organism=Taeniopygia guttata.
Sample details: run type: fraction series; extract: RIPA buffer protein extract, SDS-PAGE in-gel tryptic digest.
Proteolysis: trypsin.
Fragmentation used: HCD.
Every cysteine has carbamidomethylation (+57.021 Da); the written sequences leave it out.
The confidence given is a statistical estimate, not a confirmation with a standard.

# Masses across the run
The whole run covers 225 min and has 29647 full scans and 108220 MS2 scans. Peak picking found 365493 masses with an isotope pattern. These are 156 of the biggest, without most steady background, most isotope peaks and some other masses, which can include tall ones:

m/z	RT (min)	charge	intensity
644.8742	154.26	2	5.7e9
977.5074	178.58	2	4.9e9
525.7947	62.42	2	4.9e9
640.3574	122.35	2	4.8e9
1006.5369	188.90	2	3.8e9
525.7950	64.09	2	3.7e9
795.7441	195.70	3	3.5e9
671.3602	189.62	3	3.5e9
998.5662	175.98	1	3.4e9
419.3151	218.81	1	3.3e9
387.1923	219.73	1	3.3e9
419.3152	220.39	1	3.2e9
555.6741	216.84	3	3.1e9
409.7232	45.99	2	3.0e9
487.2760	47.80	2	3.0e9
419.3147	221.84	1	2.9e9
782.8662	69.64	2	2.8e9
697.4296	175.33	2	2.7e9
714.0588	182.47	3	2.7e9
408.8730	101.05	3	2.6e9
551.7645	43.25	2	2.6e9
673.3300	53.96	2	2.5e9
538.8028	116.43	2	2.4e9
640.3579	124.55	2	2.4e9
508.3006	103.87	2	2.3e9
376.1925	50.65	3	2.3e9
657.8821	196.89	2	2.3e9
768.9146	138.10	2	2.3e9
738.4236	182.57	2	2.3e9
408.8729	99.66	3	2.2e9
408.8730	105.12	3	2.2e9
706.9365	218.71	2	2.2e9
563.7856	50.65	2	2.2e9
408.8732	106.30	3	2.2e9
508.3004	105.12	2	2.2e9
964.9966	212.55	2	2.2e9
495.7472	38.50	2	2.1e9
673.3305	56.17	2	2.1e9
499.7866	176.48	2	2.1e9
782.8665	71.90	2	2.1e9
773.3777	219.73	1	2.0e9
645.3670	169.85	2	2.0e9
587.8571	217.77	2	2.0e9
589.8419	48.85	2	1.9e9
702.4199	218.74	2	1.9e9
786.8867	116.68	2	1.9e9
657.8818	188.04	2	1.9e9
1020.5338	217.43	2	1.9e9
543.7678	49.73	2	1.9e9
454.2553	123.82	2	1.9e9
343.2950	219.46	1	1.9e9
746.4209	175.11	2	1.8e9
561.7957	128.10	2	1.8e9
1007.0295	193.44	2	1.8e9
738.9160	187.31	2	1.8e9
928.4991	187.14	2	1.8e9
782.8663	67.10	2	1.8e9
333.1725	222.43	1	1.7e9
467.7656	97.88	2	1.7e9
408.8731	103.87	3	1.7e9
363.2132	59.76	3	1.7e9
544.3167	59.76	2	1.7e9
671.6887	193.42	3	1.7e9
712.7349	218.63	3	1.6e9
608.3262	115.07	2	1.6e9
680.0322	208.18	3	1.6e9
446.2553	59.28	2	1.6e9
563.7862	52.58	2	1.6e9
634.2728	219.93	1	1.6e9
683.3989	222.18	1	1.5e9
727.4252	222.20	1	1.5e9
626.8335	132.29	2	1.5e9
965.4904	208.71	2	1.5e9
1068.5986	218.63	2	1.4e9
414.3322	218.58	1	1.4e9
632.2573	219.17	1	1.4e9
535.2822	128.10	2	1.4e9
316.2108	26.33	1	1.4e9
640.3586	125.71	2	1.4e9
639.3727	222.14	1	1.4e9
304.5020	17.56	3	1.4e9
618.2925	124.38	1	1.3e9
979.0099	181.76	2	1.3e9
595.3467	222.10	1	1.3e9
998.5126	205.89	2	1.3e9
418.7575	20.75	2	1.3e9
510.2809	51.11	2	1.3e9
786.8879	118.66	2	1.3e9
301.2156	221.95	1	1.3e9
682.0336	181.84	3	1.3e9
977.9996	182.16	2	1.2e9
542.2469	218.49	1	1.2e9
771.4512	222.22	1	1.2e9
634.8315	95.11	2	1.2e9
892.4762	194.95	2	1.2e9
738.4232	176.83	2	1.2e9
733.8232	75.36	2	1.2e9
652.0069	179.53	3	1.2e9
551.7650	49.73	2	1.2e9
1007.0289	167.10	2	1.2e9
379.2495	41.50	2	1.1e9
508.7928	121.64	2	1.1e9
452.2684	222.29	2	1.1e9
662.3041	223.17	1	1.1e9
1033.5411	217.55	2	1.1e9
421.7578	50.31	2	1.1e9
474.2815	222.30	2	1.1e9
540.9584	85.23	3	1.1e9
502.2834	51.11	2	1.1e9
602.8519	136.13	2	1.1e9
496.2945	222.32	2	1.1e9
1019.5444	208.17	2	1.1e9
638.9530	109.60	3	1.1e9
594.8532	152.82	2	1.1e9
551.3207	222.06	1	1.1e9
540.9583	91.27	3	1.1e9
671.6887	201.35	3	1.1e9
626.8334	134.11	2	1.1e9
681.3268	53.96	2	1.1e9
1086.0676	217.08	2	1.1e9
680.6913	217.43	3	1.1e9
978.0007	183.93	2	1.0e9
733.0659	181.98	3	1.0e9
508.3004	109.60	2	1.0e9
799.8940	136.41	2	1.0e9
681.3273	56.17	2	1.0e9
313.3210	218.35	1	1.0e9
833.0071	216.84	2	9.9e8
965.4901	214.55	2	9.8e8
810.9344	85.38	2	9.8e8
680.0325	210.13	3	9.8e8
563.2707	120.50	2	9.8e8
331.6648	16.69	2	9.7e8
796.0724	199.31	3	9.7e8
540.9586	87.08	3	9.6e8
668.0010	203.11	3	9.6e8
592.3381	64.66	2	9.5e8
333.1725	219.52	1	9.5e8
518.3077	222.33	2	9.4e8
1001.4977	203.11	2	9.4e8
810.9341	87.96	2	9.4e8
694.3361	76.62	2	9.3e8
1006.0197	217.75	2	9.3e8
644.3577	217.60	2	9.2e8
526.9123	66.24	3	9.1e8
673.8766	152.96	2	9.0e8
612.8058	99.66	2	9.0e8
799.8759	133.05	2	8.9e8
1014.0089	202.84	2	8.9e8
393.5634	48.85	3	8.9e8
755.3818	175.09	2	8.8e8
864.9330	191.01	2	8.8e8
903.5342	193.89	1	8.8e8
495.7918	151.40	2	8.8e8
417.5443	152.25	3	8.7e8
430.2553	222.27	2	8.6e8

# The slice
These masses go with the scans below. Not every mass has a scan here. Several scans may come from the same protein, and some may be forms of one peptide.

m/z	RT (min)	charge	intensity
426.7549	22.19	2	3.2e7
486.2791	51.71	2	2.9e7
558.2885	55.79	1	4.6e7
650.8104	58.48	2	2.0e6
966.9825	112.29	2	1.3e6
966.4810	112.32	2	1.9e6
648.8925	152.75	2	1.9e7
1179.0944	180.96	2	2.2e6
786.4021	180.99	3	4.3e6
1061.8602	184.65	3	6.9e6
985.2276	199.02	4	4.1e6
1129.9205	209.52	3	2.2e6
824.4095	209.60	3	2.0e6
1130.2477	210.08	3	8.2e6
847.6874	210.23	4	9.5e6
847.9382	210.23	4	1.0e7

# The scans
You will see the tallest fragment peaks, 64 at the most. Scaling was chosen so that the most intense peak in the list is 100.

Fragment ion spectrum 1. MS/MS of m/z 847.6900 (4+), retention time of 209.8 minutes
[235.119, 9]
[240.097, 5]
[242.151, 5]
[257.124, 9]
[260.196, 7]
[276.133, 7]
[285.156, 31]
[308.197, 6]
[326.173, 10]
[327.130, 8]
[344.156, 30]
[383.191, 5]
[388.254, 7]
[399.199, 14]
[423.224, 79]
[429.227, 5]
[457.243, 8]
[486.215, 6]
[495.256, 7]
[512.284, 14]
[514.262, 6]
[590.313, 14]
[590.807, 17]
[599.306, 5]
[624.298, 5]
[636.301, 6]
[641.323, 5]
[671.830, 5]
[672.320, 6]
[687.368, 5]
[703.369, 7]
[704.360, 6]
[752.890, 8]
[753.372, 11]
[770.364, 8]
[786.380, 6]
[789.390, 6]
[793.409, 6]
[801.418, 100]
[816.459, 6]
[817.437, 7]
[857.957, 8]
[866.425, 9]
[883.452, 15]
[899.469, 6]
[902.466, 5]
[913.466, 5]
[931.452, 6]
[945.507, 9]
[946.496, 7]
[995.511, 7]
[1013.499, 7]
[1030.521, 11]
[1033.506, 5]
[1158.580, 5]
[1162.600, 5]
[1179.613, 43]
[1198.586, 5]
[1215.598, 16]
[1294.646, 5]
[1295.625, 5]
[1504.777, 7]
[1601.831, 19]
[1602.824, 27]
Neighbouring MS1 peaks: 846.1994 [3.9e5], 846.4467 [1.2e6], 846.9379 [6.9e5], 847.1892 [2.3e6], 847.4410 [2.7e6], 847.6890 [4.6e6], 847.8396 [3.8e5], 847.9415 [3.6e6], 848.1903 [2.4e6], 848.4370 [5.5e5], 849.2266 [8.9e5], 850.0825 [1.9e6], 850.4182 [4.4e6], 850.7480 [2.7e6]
Possible sequences: {"NAVNIEELFQGISQQIPPLDPHEISNNGAIK picked at isotope +2": "90%"}
Ions assigned: {"y2": 260.20, "y4": 388.25, "y7": 703.37, "y8": 816.46, "y9": 945.51, "y11": 1179.61, "y11(2+)": 590.31, "y12": 1294.65, "y13(2+)": 704.36, "y14": 1504.78, "y14(2+)": 752.89, "y15": 1601.83, "y15(2+)": 801.42, "y16(2+)": 857.96, "b3": 285.16, "b4": 399.20, "b5": 512.28, "b6": 641.32, "b7": 770.36, "b8": 883.45, "b9": 1030.52, "b10": 1158.58, "b11": 1215.60, "y11-NH3": 1162.60, "y17-NH3(2+)": 913.47, "b5-NH3": 495.26, "b6-NH3": 624.30, "b8-NH3": 866.43, "b9-NH3": 1013.50, "b11-NH3": 1198.59, "PH internal": 235.12, "QI internal": 242.15, "QQ internal": 257.12, "FQ internal": 276.13, "IPP internal": 308.20, "PLD internal": 326.17, "SQQ internal": 344.16, "PPLD internal": 423.22, "ISQQ internal": 457.24, "y15 iso1": 1602.82}

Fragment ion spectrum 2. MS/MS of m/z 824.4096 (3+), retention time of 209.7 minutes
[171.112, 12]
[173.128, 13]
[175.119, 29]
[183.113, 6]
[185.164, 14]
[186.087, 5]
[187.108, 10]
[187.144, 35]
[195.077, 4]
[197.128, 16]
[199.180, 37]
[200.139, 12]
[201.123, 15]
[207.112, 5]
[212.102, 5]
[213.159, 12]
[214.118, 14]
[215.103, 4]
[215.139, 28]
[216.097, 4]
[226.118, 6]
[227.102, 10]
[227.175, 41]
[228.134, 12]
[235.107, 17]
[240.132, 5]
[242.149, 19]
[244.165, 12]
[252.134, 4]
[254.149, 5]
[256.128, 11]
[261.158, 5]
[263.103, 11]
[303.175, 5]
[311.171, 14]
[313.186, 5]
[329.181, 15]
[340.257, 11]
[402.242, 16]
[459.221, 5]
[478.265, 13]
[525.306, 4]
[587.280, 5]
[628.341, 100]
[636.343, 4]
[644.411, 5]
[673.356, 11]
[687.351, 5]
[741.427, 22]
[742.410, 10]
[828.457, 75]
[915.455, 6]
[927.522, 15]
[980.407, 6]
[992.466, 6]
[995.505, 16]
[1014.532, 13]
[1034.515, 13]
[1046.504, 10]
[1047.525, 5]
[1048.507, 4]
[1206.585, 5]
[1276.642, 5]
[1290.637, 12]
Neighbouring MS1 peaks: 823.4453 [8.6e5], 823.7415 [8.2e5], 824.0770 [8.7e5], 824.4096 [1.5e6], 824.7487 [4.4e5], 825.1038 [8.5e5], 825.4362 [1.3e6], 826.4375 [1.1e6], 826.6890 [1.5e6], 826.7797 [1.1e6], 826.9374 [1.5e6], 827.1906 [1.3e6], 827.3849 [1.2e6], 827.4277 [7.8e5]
Possible sequences: {"TLNPVFDQMFDFSVSLPEVQR picked at isotope +2": "99%"}
Ions assigned: {"y1": 175.12, "y2": 303.18, "y3": 402.24, "y5": 628.34, "y6": 741.43, "y7": 828.46, "y8": 927.52, "y11": 1276.64, "b2": 215.14, "b3": 329.18, "b5": 525.31, "b8": 915.46, "b9": 1046.50, "b2-H2O": 197.13, "b3-H2O": 311.17, "a2": 187.14, "SL-CO internal": 173.13, "SL-H2O internal": 183.11, "SV internal": 187.11, "LN-CO internal": 200.14, "SL internal": 201.12, "FS-CO internal": 207.11, "NP internal": 212.10, "PE internal": 227.10, "LN internal": 228.13, "FS internal": 235.11, "FD internal": 263.10, "PVFD internal": 459.22, "PVFDQ internal": 587.28}

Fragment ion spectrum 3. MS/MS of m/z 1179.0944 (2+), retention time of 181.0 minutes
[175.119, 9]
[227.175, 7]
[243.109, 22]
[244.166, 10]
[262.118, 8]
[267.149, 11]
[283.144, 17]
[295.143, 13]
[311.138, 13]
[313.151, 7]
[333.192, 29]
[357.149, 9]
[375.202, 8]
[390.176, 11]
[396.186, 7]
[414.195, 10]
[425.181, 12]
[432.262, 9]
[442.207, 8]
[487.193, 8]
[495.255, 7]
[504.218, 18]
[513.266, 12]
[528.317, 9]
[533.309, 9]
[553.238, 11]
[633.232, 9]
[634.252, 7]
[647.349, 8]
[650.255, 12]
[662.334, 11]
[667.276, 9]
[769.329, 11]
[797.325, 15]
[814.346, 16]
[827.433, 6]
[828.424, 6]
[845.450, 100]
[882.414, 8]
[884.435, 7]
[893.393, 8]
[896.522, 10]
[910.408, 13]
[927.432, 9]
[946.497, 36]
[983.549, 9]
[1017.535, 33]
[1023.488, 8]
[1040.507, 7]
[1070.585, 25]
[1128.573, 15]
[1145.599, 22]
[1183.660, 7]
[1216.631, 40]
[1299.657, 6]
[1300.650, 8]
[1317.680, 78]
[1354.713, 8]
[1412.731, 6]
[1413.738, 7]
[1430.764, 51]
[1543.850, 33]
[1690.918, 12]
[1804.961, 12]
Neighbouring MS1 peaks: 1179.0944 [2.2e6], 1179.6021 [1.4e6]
Possible sequences: {"YFNQNFLLTAQATPTNTVWK": "99%"}
Ions assigned: {"y2": 333.19, "y3": 432.26, "y4": 533.31, "y5": 647.35, "y7": 845.45, "y8": 946.50, "y9": 1017.54, "y10": 1145.60, "y11": 1216.63, "y12": 1317.68, "y13": 1430.76, "y14": 1543.85, "y15": 1690.92, "y16": 1804.96, "b2": 311.14, "b3": 425.18, "b4": 553.24, "b5": 667.28, "b6": 814.35, "b7": 927.43, "b8": 1040.51, "y7-H2O": 827.43, "y7-NH3": 828.42, "y10-NH3": 1128.57, "y12-H2O": 1299.66, "y12-NH3": 1300.65, "y13-NH3": 1413.74, "b5-NH3": 650.26, "b6-NH3": 797.33, "b7-NH3": 910.41, "b8-NH3": 1023.49, "a2": 283.14, "LL internal": 227.18, "NQ internal": 243.11, "FN internal": 262.12, "PTN-H2O internal": 295.14, "PTN internal": 313.15, "NQN internal": 357.15, "NFL internal": 375.20, "FNQ internal": 390.18, "TPTN internal": 414.20, "FNQN internal": 504.22, "PTNTV internal": 513.27}

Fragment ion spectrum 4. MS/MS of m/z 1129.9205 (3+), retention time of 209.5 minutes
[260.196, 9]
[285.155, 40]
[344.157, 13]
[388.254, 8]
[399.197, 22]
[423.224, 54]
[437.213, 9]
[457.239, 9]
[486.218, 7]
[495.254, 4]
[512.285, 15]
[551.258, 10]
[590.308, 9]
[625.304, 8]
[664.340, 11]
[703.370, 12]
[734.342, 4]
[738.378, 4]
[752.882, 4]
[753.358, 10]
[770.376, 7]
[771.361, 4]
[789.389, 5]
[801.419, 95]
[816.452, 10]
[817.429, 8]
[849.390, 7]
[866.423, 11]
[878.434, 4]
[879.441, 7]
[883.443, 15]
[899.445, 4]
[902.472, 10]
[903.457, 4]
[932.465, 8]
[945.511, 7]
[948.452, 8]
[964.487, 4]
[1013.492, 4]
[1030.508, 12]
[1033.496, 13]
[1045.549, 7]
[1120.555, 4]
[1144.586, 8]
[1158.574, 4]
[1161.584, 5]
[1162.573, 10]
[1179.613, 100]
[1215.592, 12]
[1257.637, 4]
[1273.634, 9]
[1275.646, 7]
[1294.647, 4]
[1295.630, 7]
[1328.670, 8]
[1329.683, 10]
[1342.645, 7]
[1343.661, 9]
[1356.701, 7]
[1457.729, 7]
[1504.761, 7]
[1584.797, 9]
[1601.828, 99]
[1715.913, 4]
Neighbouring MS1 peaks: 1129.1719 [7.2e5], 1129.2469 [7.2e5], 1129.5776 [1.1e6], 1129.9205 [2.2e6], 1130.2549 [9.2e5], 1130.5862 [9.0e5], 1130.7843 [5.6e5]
Possible sequences: {"NAVNIEELFQGISQQIPPLDPHEISNNGAIK picked at isotope +2": "95%"}
Ions assigned: {"y2": 260.20, "y4": 388.25, "y7": 703.37, "y8": 816.45, "y9": 945.51, "y11": 1179.61, "y11(2+)": 590.31, "y12": 1294.65, "y14": 1504.76, "y14(2+)": 752.88, "y15": 1601.83, "y15(2+)": 801.42, "b3": 285.16, "b4": 399.20, "b5": 512.29, "b7": 770.38, "b8": 883.44, "b9": 1030.51, "b10": 1158.57, "b11": 1215.59, "b12": 1328.67, "y11-H2O": 1161.58, "y11-NH3": 1162.57, "y15-NH3": 1584.80, "b5-NH3": 495.25, "b8-NH3": 866.42, "b9-NH3": 1013.49, "SQQ internal": 344.16, "PPLD internal": 423.22, "ISQQ internal": 457.24, "NIEE internal": 486.22, "b12 iso1": 1329.68}

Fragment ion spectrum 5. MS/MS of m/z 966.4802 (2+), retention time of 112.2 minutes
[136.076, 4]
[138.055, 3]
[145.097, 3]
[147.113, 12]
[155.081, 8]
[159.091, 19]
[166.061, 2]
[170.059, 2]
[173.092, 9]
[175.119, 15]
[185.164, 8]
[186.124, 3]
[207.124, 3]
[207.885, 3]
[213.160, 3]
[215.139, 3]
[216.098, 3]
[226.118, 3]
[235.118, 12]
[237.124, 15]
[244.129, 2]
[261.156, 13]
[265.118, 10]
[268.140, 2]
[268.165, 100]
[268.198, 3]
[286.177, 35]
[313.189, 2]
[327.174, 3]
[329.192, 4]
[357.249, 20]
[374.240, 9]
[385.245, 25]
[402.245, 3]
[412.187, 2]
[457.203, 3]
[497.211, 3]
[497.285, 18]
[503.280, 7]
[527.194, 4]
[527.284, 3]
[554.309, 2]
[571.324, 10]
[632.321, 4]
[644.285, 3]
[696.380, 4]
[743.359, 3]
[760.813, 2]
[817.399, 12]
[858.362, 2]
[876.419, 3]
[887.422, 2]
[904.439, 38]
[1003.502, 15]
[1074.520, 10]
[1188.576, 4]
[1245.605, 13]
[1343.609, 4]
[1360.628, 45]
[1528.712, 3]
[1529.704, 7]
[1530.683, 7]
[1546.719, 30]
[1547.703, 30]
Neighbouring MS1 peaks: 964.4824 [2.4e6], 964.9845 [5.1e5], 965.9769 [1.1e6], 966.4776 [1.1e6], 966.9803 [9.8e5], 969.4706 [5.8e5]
Possible sequences: {"ATLVWN[+0.9840]GNAVSGQEELNK picked at isotope +1": "90%"}
Ions assigned: {"y1": 147.11, "y2": 261.16, "y3": 374.24, "y4": 503.28, "y5": 632.32, "y7": 817.40, "y8": 904.44, "y9": 1003.50, "y11": 1188.58, "y12": 1245.61, "y13": 1360.63, "y14": 1546.72, "b2": 173.09, "b3": 286.18, "b4": 385.25, "b5": 571.32, "b7": 743.36, "y2-NH3": 244.13, "y8-NH3": 887.42, "y13-NH3": 1343.61, "y14-H2O": 1528.71, "y14-NH3": 1529.70, "b2-H2O": 155.08, "b3-H2O": 268.17, "a2": 145.10, "a4": 357.25, "LV-CO internal": 185.16, "LV internal": 213.16, "TL internal": 215.14, "immonium W": 159.09}

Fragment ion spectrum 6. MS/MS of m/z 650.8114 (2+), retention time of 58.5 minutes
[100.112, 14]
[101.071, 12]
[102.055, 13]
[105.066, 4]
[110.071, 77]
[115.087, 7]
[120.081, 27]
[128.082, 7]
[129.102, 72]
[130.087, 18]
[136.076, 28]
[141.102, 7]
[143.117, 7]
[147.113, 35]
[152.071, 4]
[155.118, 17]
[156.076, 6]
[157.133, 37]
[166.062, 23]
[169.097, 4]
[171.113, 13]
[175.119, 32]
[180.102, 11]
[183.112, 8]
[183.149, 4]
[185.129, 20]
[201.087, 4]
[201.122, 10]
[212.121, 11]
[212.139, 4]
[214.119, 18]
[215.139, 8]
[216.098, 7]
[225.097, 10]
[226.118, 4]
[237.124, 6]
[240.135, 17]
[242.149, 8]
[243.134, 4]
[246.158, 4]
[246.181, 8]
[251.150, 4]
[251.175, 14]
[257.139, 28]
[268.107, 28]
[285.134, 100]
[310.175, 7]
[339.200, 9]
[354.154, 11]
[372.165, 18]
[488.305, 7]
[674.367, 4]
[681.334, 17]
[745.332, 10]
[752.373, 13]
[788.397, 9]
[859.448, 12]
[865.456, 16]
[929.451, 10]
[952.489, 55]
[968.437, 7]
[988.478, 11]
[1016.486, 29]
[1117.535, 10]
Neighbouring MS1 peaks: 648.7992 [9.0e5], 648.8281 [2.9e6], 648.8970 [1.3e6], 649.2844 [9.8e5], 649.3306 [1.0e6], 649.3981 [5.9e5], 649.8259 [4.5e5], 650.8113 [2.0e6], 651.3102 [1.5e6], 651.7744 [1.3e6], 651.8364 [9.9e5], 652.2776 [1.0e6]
Possible sequences: {"FHSLAPM[+15.9949]YYR": "90%"}
Ions assigned: {"y1": 175.12, "y5": 745.33, "y7": 929.45, "y8": 1016.49, "b2": 285.13, "b3": 372.17, "y5-CH4SO": 681.33, "y6-CH4SO": 752.37, "y7-CH4SO": 865.46, "y8-CH4SO": 952.49, "b3-H2O": 354.15, "a2": 257.14, "immonium H": 110.07, "immonium F": 120.08, "immonium Y": 136.08}

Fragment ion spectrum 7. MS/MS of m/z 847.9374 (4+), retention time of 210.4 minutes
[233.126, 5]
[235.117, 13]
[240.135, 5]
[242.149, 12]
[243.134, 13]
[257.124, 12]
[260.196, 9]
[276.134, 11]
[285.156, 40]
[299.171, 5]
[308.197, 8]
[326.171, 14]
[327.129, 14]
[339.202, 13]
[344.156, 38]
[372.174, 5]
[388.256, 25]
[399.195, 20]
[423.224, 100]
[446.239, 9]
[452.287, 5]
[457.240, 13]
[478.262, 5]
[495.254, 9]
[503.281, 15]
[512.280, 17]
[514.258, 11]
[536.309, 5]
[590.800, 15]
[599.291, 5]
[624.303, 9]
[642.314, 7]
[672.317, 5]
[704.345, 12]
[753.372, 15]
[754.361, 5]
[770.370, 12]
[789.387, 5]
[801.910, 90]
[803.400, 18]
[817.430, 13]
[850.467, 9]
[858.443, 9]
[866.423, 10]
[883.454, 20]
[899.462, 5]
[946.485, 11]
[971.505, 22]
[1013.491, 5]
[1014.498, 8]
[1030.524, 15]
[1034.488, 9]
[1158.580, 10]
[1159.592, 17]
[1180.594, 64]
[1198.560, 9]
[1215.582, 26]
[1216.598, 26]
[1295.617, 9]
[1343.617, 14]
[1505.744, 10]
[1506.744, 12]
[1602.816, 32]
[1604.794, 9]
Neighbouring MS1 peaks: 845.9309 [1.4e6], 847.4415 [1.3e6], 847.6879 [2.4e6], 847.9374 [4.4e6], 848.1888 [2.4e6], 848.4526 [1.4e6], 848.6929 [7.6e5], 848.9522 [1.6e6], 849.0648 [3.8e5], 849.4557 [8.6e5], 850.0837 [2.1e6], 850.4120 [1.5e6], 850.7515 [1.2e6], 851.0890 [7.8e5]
Possible sequences: {"NAVNIEELFQGISQQIPPLDPHEISNN[+0.9840]GAIK picked at isotope +2": "90%"}
Ions assigned: {"y2": 260.20, "y4": 388.26, "y5": 503.28, "y7": 704.35, "y8": 817.43, "y9": 946.49, "y11": 1180.59, "y11(2+)": 590.80, "y12": 1295.62, "y14": 1505.74, "y14(2+)": 753.37, "y15": 1602.82, "y15(2+)": 801.91, "y16(2+)": 858.44, "b3": 285.16, "b4": 399.20, "b5": 512.28, "b7": 770.37, "b8": 883.45, "b9": 1030.52, "b10": 1158.58, "b11": 1215.58, "b5-NH3": 495.25, "b6-NH3": 624.30, "b8-NH3": 866.42, "b9-NH3": 1013.49, "b11-NH3": 1198.56, "PH internal": 235.12, "QI internal": 242.15, "IE internal": 243.13, "QQ internal": 257.12, "FQ internal": 276.13, "QGI internal": 299.17, "IPP internal": 308.20, "PLD internal": 326.17, "QIP internal": 339.20, "SQQ internal": 344.16, "IEE internal": 372.17, "PPLD internal": 423.22, "LFQG internal": 446.24, "ISQQ internal": 457.24, "b9-NH3 iso1": 1014.50, "b10 iso1": 1159.59, "y14 iso1": 1506.74}

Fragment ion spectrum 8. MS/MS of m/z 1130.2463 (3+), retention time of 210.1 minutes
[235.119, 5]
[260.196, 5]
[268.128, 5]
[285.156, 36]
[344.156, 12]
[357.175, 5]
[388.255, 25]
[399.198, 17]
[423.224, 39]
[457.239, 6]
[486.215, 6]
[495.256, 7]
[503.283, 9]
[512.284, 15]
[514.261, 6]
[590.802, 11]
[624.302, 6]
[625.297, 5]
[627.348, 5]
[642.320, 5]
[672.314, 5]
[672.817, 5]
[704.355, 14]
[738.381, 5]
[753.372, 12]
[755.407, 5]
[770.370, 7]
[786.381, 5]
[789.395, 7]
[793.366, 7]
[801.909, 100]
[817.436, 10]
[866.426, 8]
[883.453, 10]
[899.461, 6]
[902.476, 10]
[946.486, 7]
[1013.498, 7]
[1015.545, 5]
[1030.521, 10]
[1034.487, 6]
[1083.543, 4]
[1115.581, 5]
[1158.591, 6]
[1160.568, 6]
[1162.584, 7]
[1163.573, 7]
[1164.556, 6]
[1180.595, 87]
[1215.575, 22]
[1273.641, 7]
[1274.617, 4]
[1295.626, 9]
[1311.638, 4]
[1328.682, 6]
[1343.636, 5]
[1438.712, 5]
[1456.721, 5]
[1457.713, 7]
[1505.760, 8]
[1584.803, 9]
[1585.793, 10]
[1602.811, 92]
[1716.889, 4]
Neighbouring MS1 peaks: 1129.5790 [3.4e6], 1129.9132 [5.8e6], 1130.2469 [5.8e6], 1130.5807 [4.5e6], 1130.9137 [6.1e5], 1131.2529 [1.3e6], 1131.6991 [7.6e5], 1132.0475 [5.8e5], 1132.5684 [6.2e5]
Possible sequences: {"NAVNIEELFQGISQQIPPLDPHEISNN[+0.9840]GAIK picked at isotope +2": "90%"}
Ions assigned: {"y2": 260.20, "y4": 388.26, "y5": 503.28, "y7": 704.36, "y8": 817.44, "y9": 946.49, "y10": 1083.54, "y11": 1180.60, "y11(2+)": 590.80, "y12": 1295.63, "y14": 1505.76, "y15": 1602.81, "y15(2+)": 801.91, "b3": 285.16, "b4": 399.20, "b5": 512.28, "b7": 770.37, "b8": 883.45, "b9": 1030.52, "b10": 1158.59, "b12": 1328.68, "y11-H2O": 1162.58, "y11-NH3": 1163.57, "y15-H2O": 1584.80, "y15-NH3": 1585.79, "b3-NH3": 268.13, "b5-NH3": 495.26, "b6-NH3": 624.30, "b8-NH3": 866.43, "b9-NH3": 1013.50, "PH internal": 235.12, "SQQ internal": 344.16, "NIE internal": 357.18, "PPLD internal": 423.22, "ISQQ internal": 457.24}

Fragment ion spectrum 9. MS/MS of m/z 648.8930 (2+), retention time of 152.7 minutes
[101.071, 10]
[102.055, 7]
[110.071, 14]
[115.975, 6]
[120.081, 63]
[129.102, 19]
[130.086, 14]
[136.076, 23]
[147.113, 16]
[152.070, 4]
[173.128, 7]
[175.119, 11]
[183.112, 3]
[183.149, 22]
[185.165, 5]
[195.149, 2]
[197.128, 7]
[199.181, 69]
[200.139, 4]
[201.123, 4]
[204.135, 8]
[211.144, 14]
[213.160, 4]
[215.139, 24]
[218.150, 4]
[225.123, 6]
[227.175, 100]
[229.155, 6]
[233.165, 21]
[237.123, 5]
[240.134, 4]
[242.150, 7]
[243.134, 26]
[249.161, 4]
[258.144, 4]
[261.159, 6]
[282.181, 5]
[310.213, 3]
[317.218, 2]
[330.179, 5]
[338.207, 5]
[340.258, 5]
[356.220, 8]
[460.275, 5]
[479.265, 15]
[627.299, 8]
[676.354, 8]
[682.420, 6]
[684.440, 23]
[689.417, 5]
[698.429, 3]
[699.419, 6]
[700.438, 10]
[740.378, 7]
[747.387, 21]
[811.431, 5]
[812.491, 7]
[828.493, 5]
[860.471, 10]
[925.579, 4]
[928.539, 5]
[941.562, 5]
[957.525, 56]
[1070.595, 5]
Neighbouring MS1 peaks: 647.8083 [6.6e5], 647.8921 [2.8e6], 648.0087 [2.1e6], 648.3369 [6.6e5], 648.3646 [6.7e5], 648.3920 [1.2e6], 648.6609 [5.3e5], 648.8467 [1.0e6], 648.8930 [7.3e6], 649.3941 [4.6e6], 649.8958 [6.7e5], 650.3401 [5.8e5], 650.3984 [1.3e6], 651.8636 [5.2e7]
Possible sequences: {"LLIPLASEELAK": "99%"}
Ions assigned: {"y1": 147.11, "y2": 218.15, "y4": 460.28, "y6": 676.35, "y7": 747.39, "y8": 860.47, "y9": 957.53, "y9(2+)": 479.27, "b2": 227.18, "b3": 340.26, "y1-H2O": 129.10, "y1-NH3": 130.09, "y2-H2O": 200.14, "y2-NH3": 201.12, "a2": 199.18, "IP-CO internal": 183.15, "IP internal": 211.14, "EL-CO internal": 215.14, "EL-H2O internal": 225.12, "EL internal": 243.13, "PLA internal": 282.18, "PLASEE internal": 627.30, "immonium E": 102.06}

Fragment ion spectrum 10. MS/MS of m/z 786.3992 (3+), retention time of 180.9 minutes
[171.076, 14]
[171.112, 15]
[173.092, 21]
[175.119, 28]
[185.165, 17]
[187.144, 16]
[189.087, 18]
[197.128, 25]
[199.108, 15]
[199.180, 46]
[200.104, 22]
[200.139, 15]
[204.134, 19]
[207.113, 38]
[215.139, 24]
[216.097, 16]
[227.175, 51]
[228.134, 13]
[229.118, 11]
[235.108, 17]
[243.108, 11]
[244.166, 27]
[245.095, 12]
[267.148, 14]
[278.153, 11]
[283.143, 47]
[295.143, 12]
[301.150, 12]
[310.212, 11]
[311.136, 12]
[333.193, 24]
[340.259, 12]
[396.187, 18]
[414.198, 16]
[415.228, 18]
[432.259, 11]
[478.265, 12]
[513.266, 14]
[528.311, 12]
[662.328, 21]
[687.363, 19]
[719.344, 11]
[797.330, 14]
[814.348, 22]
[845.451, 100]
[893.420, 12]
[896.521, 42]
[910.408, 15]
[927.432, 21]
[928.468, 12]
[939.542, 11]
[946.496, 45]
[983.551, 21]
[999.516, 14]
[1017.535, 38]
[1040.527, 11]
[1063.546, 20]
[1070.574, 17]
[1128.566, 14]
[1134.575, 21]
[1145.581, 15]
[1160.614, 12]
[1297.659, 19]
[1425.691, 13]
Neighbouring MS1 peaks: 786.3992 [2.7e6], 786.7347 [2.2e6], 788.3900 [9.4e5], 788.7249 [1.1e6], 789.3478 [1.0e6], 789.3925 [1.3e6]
The same neutral mass as scan 3, at another charge and at about the same time. Shared peaks include that scan's b7, b8, y2, y3, y7, y8, y9 and y10.
Possible sequences: {"YFNQNFLLTAQATPTNTVWK": "99%"}
Ions assigned: {"y2": 333.19, "y3": 432.26, "y7": 845.45, "y8": 946.50, "y9": 1017.54, "y10": 1145.58, "b2": 311.14, "b6": 814.35, "b7": 927.43, "b8": 1040.53, "y3-NH3": 415.23, "y9-H2O": 999.52, "y10-NH3": 1128.57, "b6-NH3": 797.33, "b7-NH3": 910.41, "a2": 283.14, "TAQ internal": 301.15, "TPTN internal": 414.20, "PTNTV internal": 513.27}

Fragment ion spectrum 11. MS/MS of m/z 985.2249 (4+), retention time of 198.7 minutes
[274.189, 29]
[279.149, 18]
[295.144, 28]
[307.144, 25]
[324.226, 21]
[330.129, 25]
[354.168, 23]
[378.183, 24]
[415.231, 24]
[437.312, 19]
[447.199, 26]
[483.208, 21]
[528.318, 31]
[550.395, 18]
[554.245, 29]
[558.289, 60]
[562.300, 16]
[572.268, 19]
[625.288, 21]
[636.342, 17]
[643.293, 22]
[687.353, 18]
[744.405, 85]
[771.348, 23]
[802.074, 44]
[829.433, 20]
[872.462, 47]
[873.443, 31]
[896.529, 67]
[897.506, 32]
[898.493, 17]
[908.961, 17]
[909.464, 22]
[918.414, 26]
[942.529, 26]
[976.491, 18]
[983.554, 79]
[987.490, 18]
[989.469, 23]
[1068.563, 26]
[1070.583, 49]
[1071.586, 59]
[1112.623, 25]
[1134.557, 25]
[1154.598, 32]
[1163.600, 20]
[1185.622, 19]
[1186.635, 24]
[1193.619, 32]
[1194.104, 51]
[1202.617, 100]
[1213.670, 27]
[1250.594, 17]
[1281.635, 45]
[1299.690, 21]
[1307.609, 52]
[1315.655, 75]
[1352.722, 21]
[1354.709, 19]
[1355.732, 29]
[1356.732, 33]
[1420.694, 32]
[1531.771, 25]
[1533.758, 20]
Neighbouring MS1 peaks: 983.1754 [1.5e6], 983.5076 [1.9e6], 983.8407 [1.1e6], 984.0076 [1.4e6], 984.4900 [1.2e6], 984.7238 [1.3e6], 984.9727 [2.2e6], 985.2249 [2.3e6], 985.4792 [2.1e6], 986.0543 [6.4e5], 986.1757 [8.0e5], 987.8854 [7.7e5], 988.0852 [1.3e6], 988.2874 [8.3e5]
Possible sequences: {"EIEEAAQFATTDPEPPLEELGHHIFFNEPPFEVR picked at isotope +2": "90%"}
Ions assigned: {"y2": 274.19, "y6": 744.41, "y7": 873.44, "y8": 987.49, "y9": 1134.56, "y10": 1281.64, "y12": 1531.77, "y20(2+)": 1202.62, "y20(3+)": 802.07, "y22(2+)": 1315.66, "b6": 643.29, "b7": 771.35, "b8": 918.41, "b9": 989.47, "y20-H2O(2+)": 1193.62, "y20-NH3(2+)": 1194.10, "b3-H2O": 354.17, "b4-H2O": 483.21, "b5-H2O": 554.25, "b6-H2O": 625.29, "EEA internal": 330.13}

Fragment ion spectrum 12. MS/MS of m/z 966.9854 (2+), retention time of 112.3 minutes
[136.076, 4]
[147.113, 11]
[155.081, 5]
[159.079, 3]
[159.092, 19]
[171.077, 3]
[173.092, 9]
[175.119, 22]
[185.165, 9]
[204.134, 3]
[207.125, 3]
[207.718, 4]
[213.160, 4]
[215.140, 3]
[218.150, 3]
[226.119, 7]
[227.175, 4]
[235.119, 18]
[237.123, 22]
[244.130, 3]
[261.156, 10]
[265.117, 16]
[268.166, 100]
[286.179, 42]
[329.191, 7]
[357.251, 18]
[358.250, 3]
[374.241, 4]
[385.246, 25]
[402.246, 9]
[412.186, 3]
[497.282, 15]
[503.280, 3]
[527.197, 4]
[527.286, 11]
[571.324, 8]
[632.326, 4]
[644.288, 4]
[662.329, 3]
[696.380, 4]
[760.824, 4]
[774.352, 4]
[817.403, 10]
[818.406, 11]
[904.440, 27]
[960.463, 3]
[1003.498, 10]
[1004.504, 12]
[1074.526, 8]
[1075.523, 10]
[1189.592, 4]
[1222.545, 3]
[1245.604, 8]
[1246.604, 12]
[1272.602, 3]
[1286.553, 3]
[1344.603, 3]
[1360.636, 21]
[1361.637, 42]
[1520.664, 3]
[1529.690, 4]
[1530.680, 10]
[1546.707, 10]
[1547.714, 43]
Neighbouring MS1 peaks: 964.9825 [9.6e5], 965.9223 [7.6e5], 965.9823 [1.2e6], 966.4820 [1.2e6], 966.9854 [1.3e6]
Possible sequences: {"ATLVWN[+0.9840]GNAVSGQEELNK picked at isotope +2": "75%", "ATLVWNGN[+0.9840]AVSGQEELNK picked at isotope +2": "15%"}
Ions assigned for the first candidate: {"y1": 147.11, "y2": 261.16, "y3": 374.24, "y4": 503.28, "y5": 632.33, "y7": 817.40, "y8": 904.44, "y9": 1003.50, "y10": 1074.53, "y12": 1245.60, "y13": 1360.64, "y14": 1546.71, "b2": 173.09, "b3": 286.18, "b4": 385.25, "b5": 571.32, "y2-NH3": 244.13, "y14-NH3": 1529.69, "b2-H2O": 155.08, "b3-H2O": 268.17, "a4": 357.25, "LV-CO internal": 185.17, "LV internal": 213.16, "TL internal": 215.14, "immonium W": 159.09, "y7 iso1": 818.41, "y9 iso1": 1004.50, "y10 iso1": 1075.52, "y12 iso1": 1246.60, "y13 iso1": 1361.64, "y14 iso1": 1547.71}

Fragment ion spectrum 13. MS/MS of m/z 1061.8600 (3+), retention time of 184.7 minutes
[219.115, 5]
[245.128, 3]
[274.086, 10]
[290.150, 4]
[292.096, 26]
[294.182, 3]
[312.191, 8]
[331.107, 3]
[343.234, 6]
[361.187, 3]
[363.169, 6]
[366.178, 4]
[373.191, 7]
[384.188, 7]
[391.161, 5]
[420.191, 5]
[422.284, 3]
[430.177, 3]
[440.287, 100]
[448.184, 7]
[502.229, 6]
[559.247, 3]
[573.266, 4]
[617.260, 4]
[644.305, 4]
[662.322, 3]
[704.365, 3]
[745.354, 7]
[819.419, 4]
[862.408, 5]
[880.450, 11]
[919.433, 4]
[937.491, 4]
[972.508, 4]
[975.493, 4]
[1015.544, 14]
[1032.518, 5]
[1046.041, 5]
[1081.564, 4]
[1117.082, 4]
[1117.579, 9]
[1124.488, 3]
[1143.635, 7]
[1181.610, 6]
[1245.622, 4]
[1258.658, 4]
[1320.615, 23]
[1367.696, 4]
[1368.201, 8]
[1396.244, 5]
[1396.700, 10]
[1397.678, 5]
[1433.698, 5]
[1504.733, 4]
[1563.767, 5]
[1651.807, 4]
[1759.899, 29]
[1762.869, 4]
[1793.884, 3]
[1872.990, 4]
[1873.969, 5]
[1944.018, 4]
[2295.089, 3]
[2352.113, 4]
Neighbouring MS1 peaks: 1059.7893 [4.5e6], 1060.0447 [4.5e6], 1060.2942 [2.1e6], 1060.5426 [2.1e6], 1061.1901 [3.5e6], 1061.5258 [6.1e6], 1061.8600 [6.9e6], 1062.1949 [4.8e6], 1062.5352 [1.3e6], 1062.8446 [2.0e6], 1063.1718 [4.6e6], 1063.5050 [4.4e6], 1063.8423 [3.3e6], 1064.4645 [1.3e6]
Possible sequences: {"GSM[+15.9949]VGPFQEAAFALPVSSMDKPVYTDPPVK picked at isotope +2": "98%"}
Ions assigned: {"y3": 343.23, "y4": 440.29, "y7": 819.42, "y9": 1015.54, "y10": 1143.64, "y11": 1258.66, "y14": 1563.77, "y16": 1759.90, "y16(2+)": 880.45, "y17": 1872.99, "y18": 1944.02, "y18(2+)": 972.51, "y19(2+)": 1046.04, "y20(2+)": 1081.56, "y21(2+)": 1117.08, "y22(2+)": 1181.61, "y23(2+)": 1245.62, "y25(2+)": 1367.70, "b3": 292.10, "b4": 391.16, "b5": 448.18, "b3-H2O": 274.09, "b5-CH4SO": 384.19, "b5-H2O": 430.18, "a4": 363.17, "a5": 420.19, "AF internal": 219.12, "PF internal": 245.13, "AAF internal": 290.15, "PPV internal": 294.18, "AAFA internal": 361.19, "PFQE internal": 502.23, "PFQEA internal": 573.27, "PVSSMD internal": 617.26, "PFQEAA internal": 644.31, "y21(2+) iso1": 1117.58, "y25(2+) iso1": 1368.20}

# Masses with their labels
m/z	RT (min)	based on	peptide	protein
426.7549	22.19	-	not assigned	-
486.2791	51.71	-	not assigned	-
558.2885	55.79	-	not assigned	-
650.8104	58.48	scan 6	FHSLAPM[+15.9949]YYR	RAB31
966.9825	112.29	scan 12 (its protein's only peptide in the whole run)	ATLVWN[+0.9840]GNAVSGQEELNK picked at isotope +2 (uncertain)	NXT2 (rests on one peptide)
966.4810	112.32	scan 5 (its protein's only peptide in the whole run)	ATLVWN[+0.9840]GNAVSGQEELNK picked at isotope +1	NXT2 (rests on one peptide)
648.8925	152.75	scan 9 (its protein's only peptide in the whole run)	LLIPLASEELAK	ESYT2 (rests on one peptide)
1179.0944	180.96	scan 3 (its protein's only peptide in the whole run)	YFNQNFLLTAQATPTNTVWK	NXT2 (rests on one peptide)
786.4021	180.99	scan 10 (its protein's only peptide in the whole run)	YFNQNFLLTAQATPTNTVWK	NXT2 (rests on one peptide)
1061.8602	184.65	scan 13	GSM[+15.9949]VGPFQEAAFALPVSSMDKPVYTDPPVK picked at isotope +2	PIN4
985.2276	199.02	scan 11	EIEEAAQFATTDPEPPLEELGHHIFFNEPPFEVR picked at isotope +2	PDHA1
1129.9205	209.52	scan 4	NAVNIEELFQGISQQIPPLDPHEISNNGAIK picked at isotope +2	RAB31
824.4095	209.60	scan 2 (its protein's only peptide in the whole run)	TLNPVFDQMFDFSVSLPEVQR picked at isotope +2	ESYT2 (rests on one peptide)
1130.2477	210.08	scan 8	NAVNIEELFQGISQQIPPLDPHEISNN[+0.9840]GAIK picked at isotope +2	RAB31
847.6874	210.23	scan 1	NAVNIEELFQGISQQIPPLDPHEISNNGAIK picked at isotope +2	RAB31
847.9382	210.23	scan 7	NAVNIEELFQGISQQIPPLDPHEISNN[+0.9840]GAIK picked at isotope +2	RAB31

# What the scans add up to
- Scans 1, 4, 6, 7 and 8: 2 peptides of RAB31, member RAS oncogene family (RAB31, A0A674GM90). These scans cover residues 219-228 and 303-333 of its 346 residues.
- Scans 2 and 9: 2 peptides of Extended synaptotagmin 2 (ESYT2, A0A674GPF8). These scans cover residues 839-859 and 883-894 of its 913 residues.
- Scans 3, 5, 10 and 12: 2 peptides of NTF2-related export protein (NXT2, A0A674HCV4). These scans cover residues 45-62 and 110-129 of its 142 residues.